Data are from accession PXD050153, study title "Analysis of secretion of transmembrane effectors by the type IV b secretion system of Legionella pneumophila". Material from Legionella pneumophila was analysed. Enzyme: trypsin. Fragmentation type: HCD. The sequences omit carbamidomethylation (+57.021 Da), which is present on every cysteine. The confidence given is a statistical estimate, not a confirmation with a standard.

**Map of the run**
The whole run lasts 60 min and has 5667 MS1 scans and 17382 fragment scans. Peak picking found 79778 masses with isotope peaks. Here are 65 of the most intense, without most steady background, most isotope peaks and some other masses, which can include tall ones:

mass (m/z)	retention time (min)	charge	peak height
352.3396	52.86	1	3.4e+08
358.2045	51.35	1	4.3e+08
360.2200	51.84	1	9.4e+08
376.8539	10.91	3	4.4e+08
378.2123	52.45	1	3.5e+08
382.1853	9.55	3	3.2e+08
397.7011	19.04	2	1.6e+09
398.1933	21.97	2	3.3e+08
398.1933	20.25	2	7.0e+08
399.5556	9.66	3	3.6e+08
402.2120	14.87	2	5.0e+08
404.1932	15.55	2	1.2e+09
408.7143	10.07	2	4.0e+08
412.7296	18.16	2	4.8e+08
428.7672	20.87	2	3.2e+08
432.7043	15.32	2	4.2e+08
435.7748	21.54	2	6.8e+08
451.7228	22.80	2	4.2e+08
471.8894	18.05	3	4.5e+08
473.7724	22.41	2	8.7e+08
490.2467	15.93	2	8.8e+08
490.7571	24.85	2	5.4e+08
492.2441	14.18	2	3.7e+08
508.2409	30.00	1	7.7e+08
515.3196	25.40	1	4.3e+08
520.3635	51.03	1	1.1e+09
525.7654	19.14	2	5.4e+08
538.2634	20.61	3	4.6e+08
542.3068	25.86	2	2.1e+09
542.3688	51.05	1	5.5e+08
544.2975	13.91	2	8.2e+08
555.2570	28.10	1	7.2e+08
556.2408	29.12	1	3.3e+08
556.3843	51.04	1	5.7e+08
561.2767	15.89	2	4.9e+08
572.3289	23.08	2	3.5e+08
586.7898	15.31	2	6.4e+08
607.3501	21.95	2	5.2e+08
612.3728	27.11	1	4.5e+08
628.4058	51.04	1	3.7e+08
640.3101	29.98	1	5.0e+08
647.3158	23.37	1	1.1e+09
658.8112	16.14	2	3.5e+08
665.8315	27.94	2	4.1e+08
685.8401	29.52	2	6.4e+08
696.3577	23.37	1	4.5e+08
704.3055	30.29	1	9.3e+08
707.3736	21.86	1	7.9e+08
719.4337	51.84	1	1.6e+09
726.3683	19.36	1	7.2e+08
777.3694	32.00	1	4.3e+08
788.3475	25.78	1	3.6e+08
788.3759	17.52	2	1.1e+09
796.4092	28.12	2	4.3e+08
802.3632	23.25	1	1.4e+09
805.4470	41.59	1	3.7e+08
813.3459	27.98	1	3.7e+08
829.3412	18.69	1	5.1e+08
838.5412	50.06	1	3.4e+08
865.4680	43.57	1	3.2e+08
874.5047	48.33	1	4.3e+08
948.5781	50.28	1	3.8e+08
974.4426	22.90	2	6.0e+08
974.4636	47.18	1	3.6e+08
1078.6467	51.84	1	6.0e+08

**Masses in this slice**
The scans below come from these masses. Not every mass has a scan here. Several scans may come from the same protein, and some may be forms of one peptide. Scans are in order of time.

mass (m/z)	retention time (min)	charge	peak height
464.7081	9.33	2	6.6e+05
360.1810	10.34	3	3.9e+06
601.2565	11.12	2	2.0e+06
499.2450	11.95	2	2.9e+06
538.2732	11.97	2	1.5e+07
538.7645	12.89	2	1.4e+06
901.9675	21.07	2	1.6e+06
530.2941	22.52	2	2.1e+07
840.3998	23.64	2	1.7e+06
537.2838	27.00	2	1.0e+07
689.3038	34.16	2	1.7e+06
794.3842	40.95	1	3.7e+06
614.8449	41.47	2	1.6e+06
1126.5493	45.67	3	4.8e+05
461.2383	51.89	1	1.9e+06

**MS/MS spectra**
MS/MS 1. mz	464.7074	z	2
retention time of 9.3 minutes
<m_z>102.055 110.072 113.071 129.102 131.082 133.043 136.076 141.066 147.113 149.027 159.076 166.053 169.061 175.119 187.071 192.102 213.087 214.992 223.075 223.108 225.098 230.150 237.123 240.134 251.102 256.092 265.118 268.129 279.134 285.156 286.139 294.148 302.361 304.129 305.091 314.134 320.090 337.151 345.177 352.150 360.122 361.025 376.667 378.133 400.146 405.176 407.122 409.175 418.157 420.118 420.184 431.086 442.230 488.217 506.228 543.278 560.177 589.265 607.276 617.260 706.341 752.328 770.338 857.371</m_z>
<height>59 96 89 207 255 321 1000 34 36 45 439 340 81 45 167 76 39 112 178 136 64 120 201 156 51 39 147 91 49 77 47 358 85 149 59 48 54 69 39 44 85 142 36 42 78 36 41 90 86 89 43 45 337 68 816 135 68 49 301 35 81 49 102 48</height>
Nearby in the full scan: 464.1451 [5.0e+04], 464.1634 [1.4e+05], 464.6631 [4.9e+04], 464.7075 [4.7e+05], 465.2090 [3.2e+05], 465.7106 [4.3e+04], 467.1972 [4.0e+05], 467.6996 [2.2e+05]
Candidates, best first:
- ASYTPDM(+15.99)K (99%)
From: Tol-Pal system protein TolB (tolB, Q5ZV69)
Identified fragments: 147.113 = y1; 294.148 = y2; 409.175 = y3; 506.228 = y4; 607.276 = y5; 770.338 = y6; 857.371 = y7; 159.076 = b2; 129.102 = y1-H2O; 230.150 = y2-CH4SO; 345.177 = y3-CH4SO; 442.230 = y4-CH4SO; 488.217 = y4-H2O; 543.278 = y5-CH4SO; 589.265 = y5-H2O; 706.341 = y6-CH4SO; 752.328 = y6-H2O; 376.667 = y6-H2O++; 420.184 = y7-H2O++; 141.066 = b2-H2O; 304.129 = b3-H2O; 405.176 = b4-H2O; 617.260 = b6-H2O; 131.082 = a2; 213.087 = int PD; 223.108 = int SY-CO; 237.123 = int YT-CO; 251.102 = int SY; 265.118 = int YT; 314.134 = int TPD; 352.150 = int SYT; 360.122 = int PDM(+15.99); 136.076 = immonium Y

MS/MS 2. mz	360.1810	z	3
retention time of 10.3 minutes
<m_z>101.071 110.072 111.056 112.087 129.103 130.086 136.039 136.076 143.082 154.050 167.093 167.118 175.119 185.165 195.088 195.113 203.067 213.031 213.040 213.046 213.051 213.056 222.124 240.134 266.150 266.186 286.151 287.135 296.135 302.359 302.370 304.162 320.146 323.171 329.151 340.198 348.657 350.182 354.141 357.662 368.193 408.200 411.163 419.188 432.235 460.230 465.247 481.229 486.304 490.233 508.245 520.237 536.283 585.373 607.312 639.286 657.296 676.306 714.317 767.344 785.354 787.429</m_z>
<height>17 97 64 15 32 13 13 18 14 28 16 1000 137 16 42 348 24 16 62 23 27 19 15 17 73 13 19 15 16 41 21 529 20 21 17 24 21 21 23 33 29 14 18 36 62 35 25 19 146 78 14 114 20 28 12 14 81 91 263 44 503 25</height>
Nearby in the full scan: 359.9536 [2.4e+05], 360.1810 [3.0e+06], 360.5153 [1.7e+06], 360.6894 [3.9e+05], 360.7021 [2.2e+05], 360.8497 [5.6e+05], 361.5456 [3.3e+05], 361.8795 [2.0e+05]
Candidates, best first: no peptide assigned

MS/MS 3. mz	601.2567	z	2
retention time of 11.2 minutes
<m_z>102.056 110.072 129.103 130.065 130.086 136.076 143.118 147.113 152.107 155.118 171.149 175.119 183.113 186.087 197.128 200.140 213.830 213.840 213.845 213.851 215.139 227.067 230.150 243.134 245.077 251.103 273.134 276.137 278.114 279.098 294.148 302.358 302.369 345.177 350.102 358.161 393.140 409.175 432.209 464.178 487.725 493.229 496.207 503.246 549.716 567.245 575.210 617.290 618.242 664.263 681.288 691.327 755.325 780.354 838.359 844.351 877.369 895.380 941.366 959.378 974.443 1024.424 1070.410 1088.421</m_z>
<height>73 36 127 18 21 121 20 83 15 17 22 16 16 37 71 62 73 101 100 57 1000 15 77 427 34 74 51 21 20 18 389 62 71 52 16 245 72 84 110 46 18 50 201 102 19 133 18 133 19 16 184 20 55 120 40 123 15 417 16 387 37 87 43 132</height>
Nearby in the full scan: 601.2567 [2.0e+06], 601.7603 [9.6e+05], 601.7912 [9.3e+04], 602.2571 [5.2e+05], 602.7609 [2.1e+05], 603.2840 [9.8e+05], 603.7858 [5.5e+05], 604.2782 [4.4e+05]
Candidates, best first:
- LEDYNASDM(+15.99)K (99%)
From: Alpha/beta hydrolase (C3928_13865, A0A2S6EV74)
Identified fragments: 147.113 = y1; 294.148 = y2; 409.175 = y3; 496.207 = y4; 567.245 = y5; 681.288 = y6; 844.351 = y7; 959.378 = y8; 1088.421 = y9; 243.134 = b2; 358.161 = b3; 129.103 = y1-H2O; 130.086 = y1-NH3; 230.150 = y2-CH4SO; 276.137 = y2-H2O; 345.177 = y3-CH4SO; 432.209 = y4-CH4SO; 503.246 = y5-CH4SO; 617.290 = y6-CH4SO; 664.263 = y6-NH3; 780.354 = y7-CH4SO; 895.380 = y8-CH4SO; 941.366 = y8-H2O; 1024.424 = y9-CH4SO; 1070.410 = y9-H2O; 618.242 = b5-NH3; 215.139 = a2; 186.087 = int NA; 227.067 = int ED-H2O; 245.077 = int ED; 251.103 = int DY-CO; 278.114 = int YN; 279.098 = int DY; 350.102 = int SDM(+15.99); 393.140 = int DYN; 464.178 = int DYNA; 102.056 = immonium E; 136.076 = immonium Y

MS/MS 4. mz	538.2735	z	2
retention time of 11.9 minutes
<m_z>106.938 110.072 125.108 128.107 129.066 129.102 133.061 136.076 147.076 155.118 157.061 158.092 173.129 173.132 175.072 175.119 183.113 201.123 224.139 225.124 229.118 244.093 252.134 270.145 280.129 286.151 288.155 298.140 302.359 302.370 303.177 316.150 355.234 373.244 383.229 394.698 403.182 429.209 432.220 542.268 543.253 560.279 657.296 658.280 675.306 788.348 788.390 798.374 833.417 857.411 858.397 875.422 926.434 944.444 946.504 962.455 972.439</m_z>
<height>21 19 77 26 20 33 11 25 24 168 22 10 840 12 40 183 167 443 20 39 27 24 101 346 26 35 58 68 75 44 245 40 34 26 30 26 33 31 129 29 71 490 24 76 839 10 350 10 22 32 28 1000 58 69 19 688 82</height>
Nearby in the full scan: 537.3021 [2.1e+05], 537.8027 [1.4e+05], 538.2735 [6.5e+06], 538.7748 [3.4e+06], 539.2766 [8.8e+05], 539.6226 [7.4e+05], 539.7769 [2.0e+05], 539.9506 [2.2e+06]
Candidates, best first:
- LSSLDQEQR (99%)
From: Periplasmic chaperone PpiD (JBJ86_07665, A0AAN5PJ34)
Identified fragments: 175.119 = y1; 303.177 = y2; 432.220 = y3; 560.279 = y4; 675.306 = y5; 788.390 = y6; 394.698 = y6++; 875.422 = y7; 962.455 = y8; 201.123 = b2; 288.155 = b3; 158.092 = y1-NH3; 286.151 = y2-NH3; 542.268 = y4-H2O; 543.253 = y4-NH3; 657.296 = y5-H2O; 658.280 = y5-NH3; 857.411 = y7-H2O; 858.397 = y7-NH3; 429.209 = y7-H2O++; 944.444 = y8-H2O; 183.113 = b2-H2O; 270.145 = b3-H2O; 383.229 = b4-H2O; 173.129 = a2; 147.076 = int SS-CO; 157.061 = int SS-H2O; 175.072 = int SS; 229.118 = int LD; 244.093 = int DQ; 298.140 = int SLD-H2O; 316.150 = int SLD; 403.182 = int SSLD

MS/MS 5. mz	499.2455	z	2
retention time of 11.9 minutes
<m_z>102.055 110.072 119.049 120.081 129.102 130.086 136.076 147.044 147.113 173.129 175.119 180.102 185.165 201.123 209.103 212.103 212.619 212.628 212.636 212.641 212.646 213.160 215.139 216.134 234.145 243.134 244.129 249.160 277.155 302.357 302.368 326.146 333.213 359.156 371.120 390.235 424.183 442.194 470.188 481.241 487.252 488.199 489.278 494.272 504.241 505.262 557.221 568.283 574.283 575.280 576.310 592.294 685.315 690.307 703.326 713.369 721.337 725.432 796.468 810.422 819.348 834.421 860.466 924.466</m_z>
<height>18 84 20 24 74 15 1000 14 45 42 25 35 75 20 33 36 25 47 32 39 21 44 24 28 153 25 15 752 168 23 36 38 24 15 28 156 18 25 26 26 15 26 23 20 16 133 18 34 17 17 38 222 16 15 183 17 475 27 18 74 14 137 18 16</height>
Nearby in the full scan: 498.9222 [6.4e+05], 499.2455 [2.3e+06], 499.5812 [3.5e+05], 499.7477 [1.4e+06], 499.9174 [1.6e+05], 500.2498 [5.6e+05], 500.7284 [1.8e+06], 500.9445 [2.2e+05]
Candidates, best first:
- YLESN(+0.98)GVSK (99%)
From: Large ribosomal subunit protein uL24 (rplX, Q5ZYN2)
Identified fragments: 147.113 = y1; 234.145 = y2; 333.213 = y3; 390.235 = y4; 505.262 = y5; 592.294 = y6; 721.337 = y7; 834.421 = y8; 277.155 = b2; 129.102 = y1-H2O; 130.086 = y1-NH3; 216.134 = y2-H2O; 487.252 = y5-H2O; 244.129 = y5-H2O++; 574.283 = y6-H2O; 703.326 = y7-H2O; 249.160 = a2; 215.139 = int LE-CO; 243.134 = int LE; 359.156 = int SN(+0.98)GV; 102.055 = immonium E; 136.076 = immonium Y

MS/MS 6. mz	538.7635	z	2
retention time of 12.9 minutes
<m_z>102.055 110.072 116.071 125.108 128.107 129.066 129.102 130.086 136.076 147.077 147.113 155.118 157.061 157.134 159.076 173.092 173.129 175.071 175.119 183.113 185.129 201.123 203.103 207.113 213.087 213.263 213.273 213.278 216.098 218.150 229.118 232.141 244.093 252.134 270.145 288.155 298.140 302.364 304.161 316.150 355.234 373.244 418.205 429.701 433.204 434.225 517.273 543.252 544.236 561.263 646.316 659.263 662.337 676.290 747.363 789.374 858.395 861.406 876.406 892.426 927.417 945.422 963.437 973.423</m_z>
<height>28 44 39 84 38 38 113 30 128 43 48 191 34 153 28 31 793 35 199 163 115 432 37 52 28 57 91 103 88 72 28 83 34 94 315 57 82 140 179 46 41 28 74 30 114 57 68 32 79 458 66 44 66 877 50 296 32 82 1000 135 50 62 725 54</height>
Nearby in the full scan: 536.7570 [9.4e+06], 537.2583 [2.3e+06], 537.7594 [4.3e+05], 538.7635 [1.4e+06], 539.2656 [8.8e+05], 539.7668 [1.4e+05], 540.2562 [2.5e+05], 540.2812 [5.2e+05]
Compared with scan 4, this peptide measures about 0.98 Da heavier. The peaks in common include scan 4's b2, b3 and y1. Moved by the same mass: that scan's y2 to 304.161, y3 to 433.204, y4 to 561.263, y5 to 676.290, y6 to 789.374.
Candidates, best first:
- LSSLDQEQ(+0.98)R (99%)
From: Periplasmic chaperone PpiD (JBJ86_07665, A0AAN5PJ34)
Identified fragments: 175.119 = y1; 304.161 = y2; 433.204 = y3; 561.263 = y4; 676.290 = y5; 789.374 = y6; 876.406 = y7; 963.437 = y8; 201.123 = b2; 288.155 = b3; 543.252 = y4-H2O; 544.236 = y4-NH3; 659.263 = y5-NH3; 858.395 = y7-H2O; 429.701 = y7-H2O++; 945.422 = y8-H2O; 183.113 = b2-H2O; 270.145 = b3-H2O; 173.129 = a2; 147.077 = int SS-CO; 157.061 = int SS-H2O; 175.071 = int SS; 216.098 = int DQ-CO; 229.118 = int LD; 244.093 = int DQ; 298.140 = int SLD-H2O; 316.150 = int SLD; 102.055 = immonium E

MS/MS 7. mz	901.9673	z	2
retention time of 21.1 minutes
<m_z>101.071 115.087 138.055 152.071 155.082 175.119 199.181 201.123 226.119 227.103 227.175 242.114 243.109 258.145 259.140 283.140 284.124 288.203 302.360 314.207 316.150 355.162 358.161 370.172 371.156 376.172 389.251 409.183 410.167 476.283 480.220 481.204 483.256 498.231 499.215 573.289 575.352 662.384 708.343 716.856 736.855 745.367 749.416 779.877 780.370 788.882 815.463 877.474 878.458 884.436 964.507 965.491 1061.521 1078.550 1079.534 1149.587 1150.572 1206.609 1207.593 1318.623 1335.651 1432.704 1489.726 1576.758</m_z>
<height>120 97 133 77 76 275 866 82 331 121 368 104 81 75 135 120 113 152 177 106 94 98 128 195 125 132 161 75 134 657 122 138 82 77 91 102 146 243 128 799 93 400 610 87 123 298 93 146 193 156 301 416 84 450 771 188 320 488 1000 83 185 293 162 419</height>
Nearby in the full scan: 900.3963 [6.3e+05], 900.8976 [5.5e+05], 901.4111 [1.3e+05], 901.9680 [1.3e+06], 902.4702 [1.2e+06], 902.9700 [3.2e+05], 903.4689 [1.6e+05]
Candidates, best first:
- IISGPQGANSQ(+0.98)SSVSTLR (40%)
- IISGPQ(+0.98)GANSQSSVSTLR (40%)
- IISGPQGAN(+0.98)SQSSVSTLR (15%)
The site of the modification is ambiguous.
From: Tol-Pal system protein TolB (tolB, Q5ZV69)
Identified fragments, assuming the first: 175.119 = y1; 288.203 = y2; 389.251 = y3; 476.283 = y4; 575.352 = y5; 662.384 = y6; 749.416 = y7; 878.458 = y8; 965.491 = y9; 1079.534 = y10; 1150.572 = y11; 1207.593 = y12; 1335.651 = y13; 1432.704 = y14; 716.856 = y14++; 1489.726 = y15; 745.367 = y15++; 1576.758 = y16; 788.882 = y16++; 227.175 = b2; 314.207 = b3; 1061.521 = y10-H2O; 1318.623 = y13-NH3; 708.343 = y14-NH3++; 736.855 = y15-NH3++; 779.877 = y16-H2O++; 780.370 = y16-NH3++; 199.181 = a2; 155.082 = int GP; 201.123 = int IS; 226.119 = int PQ; 242.114 = int SGP; 243.109 = int GAN; 258.145 = int ISG; 283.140 = int GPQ; 370.172 = int SGPQ; 101.071 = immonium Q

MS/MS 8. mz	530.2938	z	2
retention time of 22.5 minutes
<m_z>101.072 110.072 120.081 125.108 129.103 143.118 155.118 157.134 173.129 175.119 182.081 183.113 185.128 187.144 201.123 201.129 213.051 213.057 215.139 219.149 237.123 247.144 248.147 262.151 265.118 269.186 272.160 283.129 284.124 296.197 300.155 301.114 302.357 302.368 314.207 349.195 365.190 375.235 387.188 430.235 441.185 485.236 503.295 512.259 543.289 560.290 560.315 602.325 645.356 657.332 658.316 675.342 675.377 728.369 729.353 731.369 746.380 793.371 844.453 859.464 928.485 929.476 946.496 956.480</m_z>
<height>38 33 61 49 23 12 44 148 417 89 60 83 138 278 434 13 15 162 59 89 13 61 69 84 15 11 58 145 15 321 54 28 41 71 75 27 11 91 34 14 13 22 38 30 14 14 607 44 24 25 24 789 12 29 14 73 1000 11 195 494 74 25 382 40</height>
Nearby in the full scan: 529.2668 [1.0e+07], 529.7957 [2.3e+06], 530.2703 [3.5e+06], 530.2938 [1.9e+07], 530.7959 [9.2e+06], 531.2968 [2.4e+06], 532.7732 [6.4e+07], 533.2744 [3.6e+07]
Candidates, best first:
- LSLADGQISR (99%)
From: Tol-Pal system protein TolB (tolB, Q5ZV69)
Identified fragments: 175.119 = y1; 262.151 = y2; 375.235 = y3; 503.295 = y4; 560.315 = y5; 675.342 = y6; 746.380 = y7; 859.464 = y8; 430.235 = y8++; 946.496 = y9; 201.123 = b2; 314.207 = b3; 543.289 = y5-NH3; 657.332 = y6-H2O; 658.316 = y6-NH3; 728.369 = y7-H2O; 729.353 = y7-NH3; 928.485 = y9-H2O; 929.476 = y9-NH3; 183.113 = b2-H2O; 296.197 = b3-H2O; 173.129 = a2; 157.134 = int LA-CO; 185.128 = int LA; 272.160 = int SLA; 300.155 = int LAD; 301.114 = int DGQ; 387.188 = int SLAD; 101.072 = immonium Q

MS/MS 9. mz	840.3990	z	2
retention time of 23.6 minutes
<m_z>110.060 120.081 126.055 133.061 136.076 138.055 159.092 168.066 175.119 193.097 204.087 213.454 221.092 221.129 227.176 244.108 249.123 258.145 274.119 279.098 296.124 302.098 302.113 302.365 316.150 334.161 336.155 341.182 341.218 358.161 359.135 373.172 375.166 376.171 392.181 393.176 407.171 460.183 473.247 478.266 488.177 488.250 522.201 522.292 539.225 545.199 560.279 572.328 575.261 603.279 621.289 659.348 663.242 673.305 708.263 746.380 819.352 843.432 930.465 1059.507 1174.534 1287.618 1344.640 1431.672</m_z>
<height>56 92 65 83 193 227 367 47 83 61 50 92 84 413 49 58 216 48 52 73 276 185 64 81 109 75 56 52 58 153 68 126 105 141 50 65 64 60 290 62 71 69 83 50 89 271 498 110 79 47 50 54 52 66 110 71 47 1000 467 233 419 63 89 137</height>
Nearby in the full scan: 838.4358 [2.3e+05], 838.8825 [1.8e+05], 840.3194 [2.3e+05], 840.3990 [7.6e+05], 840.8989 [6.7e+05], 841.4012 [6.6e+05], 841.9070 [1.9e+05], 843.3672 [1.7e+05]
Candidates, best first:
- TFSGLDESPSVSPNSR (99%)
From: Tol-Pal system protein TolB (tolB, Q5ZV69)
Identified fragments: 175.119 = y1; 473.247 = y4; 560.279 = y5; 659.348 = y6; 746.380 = y7; 843.432 = y8; 930.465 = y9; 1059.507 = y10; 1174.534 = y11; 1287.618 = y12; 1344.640 = y13; 1431.672 = y14; 249.123 = b2; 336.155 = b3; 393.176 = b4; 621.289 = b6; 375.166 = b4-H2O; 488.250 = b5-H2O; 603.279 = b6-H2O; 819.352 = b8-H2O; 221.129 = a2; 258.145 = int SGL; 358.161 = int LDE; 373.172 = int SGLD; 120.081 = immonium F

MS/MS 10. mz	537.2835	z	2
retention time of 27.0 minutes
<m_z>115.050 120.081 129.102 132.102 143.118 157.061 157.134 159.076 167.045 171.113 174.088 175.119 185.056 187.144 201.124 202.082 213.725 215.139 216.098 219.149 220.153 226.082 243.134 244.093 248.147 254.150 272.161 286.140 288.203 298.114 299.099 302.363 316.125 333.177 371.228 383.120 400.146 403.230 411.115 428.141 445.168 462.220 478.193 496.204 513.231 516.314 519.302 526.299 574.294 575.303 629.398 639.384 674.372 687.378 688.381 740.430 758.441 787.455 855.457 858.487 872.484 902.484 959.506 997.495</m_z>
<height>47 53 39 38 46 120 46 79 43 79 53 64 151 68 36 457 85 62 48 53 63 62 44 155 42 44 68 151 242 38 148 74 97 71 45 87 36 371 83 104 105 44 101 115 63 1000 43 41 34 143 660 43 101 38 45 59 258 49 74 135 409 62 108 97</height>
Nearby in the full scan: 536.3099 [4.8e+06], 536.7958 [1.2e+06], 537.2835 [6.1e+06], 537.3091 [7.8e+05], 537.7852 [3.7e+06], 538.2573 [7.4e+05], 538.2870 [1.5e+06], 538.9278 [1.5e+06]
Candidates, best first:
- SNNEIIDRI (99%)
From: Large ribosomal subunit protein uL24 (rplX, Q5ZYN2)
Identified fragments: 132.102 = y1; 288.203 = y2; 403.230 = y3; 516.314 = y4; 629.398 = y5; 758.441 = y6; 872.484 = y7; 202.082 = b2; 316.125 = b3; 445.168 = b4; 740.430 = y6-H2O; 855.457 = y7-NH3; 185.056 = b2-NH3; 298.114 = b3-H2O; 299.099 = b3-NH3; 428.141 = b4-NH3; 174.088 = a2; 215.139 = int EI-CO; 216.098 = int NE-CO; 226.082 = int NE-H2O; 243.134 = int EI; 244.093 = int NE
Likely also present: LGDLVLEGEK, 2+, precursor 536.80. Ions: 171.113 = b2; 286.140 = b3; 333.177 = y3; 462.220 = y4; 575.303 = y5; 674.372 = y6; 787.455 = y7; 902.484 = y8; 959.506 = y9

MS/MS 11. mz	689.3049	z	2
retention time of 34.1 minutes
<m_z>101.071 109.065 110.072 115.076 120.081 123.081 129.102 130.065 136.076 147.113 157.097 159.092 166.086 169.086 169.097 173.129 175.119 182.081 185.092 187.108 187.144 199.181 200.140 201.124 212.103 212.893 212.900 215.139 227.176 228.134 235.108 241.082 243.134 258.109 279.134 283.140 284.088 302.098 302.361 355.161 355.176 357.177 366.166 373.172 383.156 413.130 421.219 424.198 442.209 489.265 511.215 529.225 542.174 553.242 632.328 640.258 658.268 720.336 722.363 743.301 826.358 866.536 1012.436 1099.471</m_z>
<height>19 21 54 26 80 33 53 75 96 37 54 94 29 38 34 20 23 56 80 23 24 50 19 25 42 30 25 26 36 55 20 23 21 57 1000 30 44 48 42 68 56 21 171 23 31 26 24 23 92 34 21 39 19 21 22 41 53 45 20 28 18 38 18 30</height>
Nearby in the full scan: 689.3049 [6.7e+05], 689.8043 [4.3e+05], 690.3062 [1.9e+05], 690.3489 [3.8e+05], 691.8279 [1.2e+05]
Candidates, best first:
- EGDVQEPAWSPY (99%)
From: Tol-Pal system protein TolB (tolB, Q5ZV69)
Identified fragments: 182.081 = y1; 279.134 = y2; 366.166 = y3; 720.336 = y6; 302.098 = b3; 529.225 = b5; 658.268 = b6; 826.358 = b8; 1012.436 = b9; 1099.471 = b10; 284.088 = b3-H2O; 383.156 = b4-H2O; 511.215 = b5-H2O; 640.258 = b6-H2O; 157.097 = int SP-CO; 169.097 = int PA; 185.092 = int SP; 200.140 = int VQ-CO; 228.134 = int VQ; 258.109 = int QE; 355.161 = int QEP; 355.176 = int PAW; 357.177 = int VQE; 442.209 = int PAWS; 101.071 = immonium Q; 136.076 = immonium Y; 159.092 = immonium W

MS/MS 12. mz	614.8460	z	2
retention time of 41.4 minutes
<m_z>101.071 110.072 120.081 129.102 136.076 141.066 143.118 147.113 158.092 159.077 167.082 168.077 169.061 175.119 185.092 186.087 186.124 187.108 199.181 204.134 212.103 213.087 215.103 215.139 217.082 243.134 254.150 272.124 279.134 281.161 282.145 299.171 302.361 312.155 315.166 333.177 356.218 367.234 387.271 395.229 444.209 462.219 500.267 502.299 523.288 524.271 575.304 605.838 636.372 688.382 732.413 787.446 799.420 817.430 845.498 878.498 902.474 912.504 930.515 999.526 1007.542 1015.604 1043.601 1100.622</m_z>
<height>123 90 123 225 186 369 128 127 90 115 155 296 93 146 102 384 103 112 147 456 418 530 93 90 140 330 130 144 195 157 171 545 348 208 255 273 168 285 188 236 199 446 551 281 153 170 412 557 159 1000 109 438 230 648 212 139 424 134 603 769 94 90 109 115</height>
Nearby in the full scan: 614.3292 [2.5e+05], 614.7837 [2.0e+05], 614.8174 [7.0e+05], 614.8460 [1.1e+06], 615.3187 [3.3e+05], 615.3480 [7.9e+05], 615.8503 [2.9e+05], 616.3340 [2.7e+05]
Candidates, best first:
- QGLLVTEEALR (70%)
- none of these (30%)
From: LIM domain-containing protein (O6C86_17115, A0AAN5PVM7), if the peptide is right
Identified fragments: 175.119 = y1; 817.430 = y7; 930.515 = y8; 1043.601 = y9; 1100.622 = y10; 186.087 = b2; 299.171 = b3; 799.420 = y7-H2O; 912.504 = y8-H2O; 168.077 = b2-H2O; 169.061 = b2-NH3; 281.161 = b3-H2O; 282.145 = b3-NH3; 395.229 = b4-NH3; 101.071 = a1; 158.092 = a2; 605.838 = precursor-H2O++

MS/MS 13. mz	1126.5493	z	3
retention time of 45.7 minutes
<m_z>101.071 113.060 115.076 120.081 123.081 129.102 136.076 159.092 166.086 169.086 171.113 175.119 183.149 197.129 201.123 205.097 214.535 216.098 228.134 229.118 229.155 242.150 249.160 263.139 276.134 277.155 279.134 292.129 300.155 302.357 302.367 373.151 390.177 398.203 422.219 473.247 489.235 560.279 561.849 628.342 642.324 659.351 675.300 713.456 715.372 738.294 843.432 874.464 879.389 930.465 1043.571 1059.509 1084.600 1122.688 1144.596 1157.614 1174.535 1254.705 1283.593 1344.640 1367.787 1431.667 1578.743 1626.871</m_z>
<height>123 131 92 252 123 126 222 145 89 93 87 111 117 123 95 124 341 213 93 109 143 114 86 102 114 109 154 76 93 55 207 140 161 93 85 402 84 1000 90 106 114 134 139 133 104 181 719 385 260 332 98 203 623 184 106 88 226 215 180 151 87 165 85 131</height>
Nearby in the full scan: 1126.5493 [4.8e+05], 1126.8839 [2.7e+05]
Candidates, best first:
- QFNIGVQN(+0.98)TGGGPISNLTFSGLDESPSVSPNSR (30%)
- QFNIGVQNTGGGPISN(+0.98)LTFSGLDESPSVSPNSR (30%)
- QFN(+0.98)IGVQNTGGGPISNLTFSGLDESPSVSPNSR (10%)
- QFNIGVQ(+0.98)NTGGGPISNLTFSGLDESPSVSPNSR (10%)
- none of these (20%)
From: Tol-Pal system protein TolB (tolB, Q5ZV69)
Identified fragments, assuming the first: 175.119 = y1; 473.247 = y4; 843.432 = y8; 422.219 = y8++; 930.465 = y9; 1059.509 = y10; 1344.640 = y13; 1431.667 = y14; 1578.743 = y15; 276.134 = b2; 390.177 = b3; 560.279 = b5; 659.351 = b6; 373.151 = b3-NH3; 642.324 = b6-NH3; 101.071 = a1; 171.113 = int IG; 201.123 = int IS; 216.098 = int TGG; 228.134 = int NI; 229.118 = int LD; 292.129 = int FSG; 398.203 = int VSPN; 120.081 = immonium F

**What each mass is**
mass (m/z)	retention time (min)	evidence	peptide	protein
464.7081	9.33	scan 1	ASYTPDM(+15.99)K	tolB
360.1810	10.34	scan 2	unknown	-
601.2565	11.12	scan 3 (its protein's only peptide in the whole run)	LEDYNASDM(+15.99)K	Alpha/beta hydrolase (A0A2S6EV74) (rests on one peptide)
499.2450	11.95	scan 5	YLESN(+0.98)GVSK	rplX
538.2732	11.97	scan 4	LSSLDQEQR	Periplasmic chaperone PpiD (A0AAN5PJ34)
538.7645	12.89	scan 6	LSSLDQEQ(+0.98)R	Periplasmic chaperone PpiD (A0AAN5PJ34)
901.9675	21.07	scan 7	IISGPQGANSQ(+0.98)SSVSTLR (site uncertain)	tolB
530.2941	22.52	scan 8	LSLADGQISR	tolB
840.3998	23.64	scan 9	TFSGLDESPSVSPNSR	tolB
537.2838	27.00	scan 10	SNNEIIDRI	rplX
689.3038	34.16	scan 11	EGDVQEPAWSPY	tolB
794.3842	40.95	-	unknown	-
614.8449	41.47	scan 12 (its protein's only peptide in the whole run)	QGLLVTEEALR (uncertain)	LIM domain-containing protein (A0AAN5PVM7), if the peptide is right (rests on one peptide)
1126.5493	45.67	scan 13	QFNIGVQN(+0.98)TGGGPISNLTFSGLDESPSVSPNSR (uncertain)	tolB
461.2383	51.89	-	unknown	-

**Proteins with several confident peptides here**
- Scans 1, 7, 8, 9, 11 and 13: 6 peptides of Tol-Pal system protein TolB (tolB, Q5ZV69). These scans cover residues 64-81, 305-314, 325-332, 343-375 and 406-417 of its 419 residues.
- Scans 5 and 10: 2 peptides of Large ribosomal subunit protein uL24 (rplX, Q5ZYN2). These scans cover residues 86-94 and 101-109 of its 109 residues.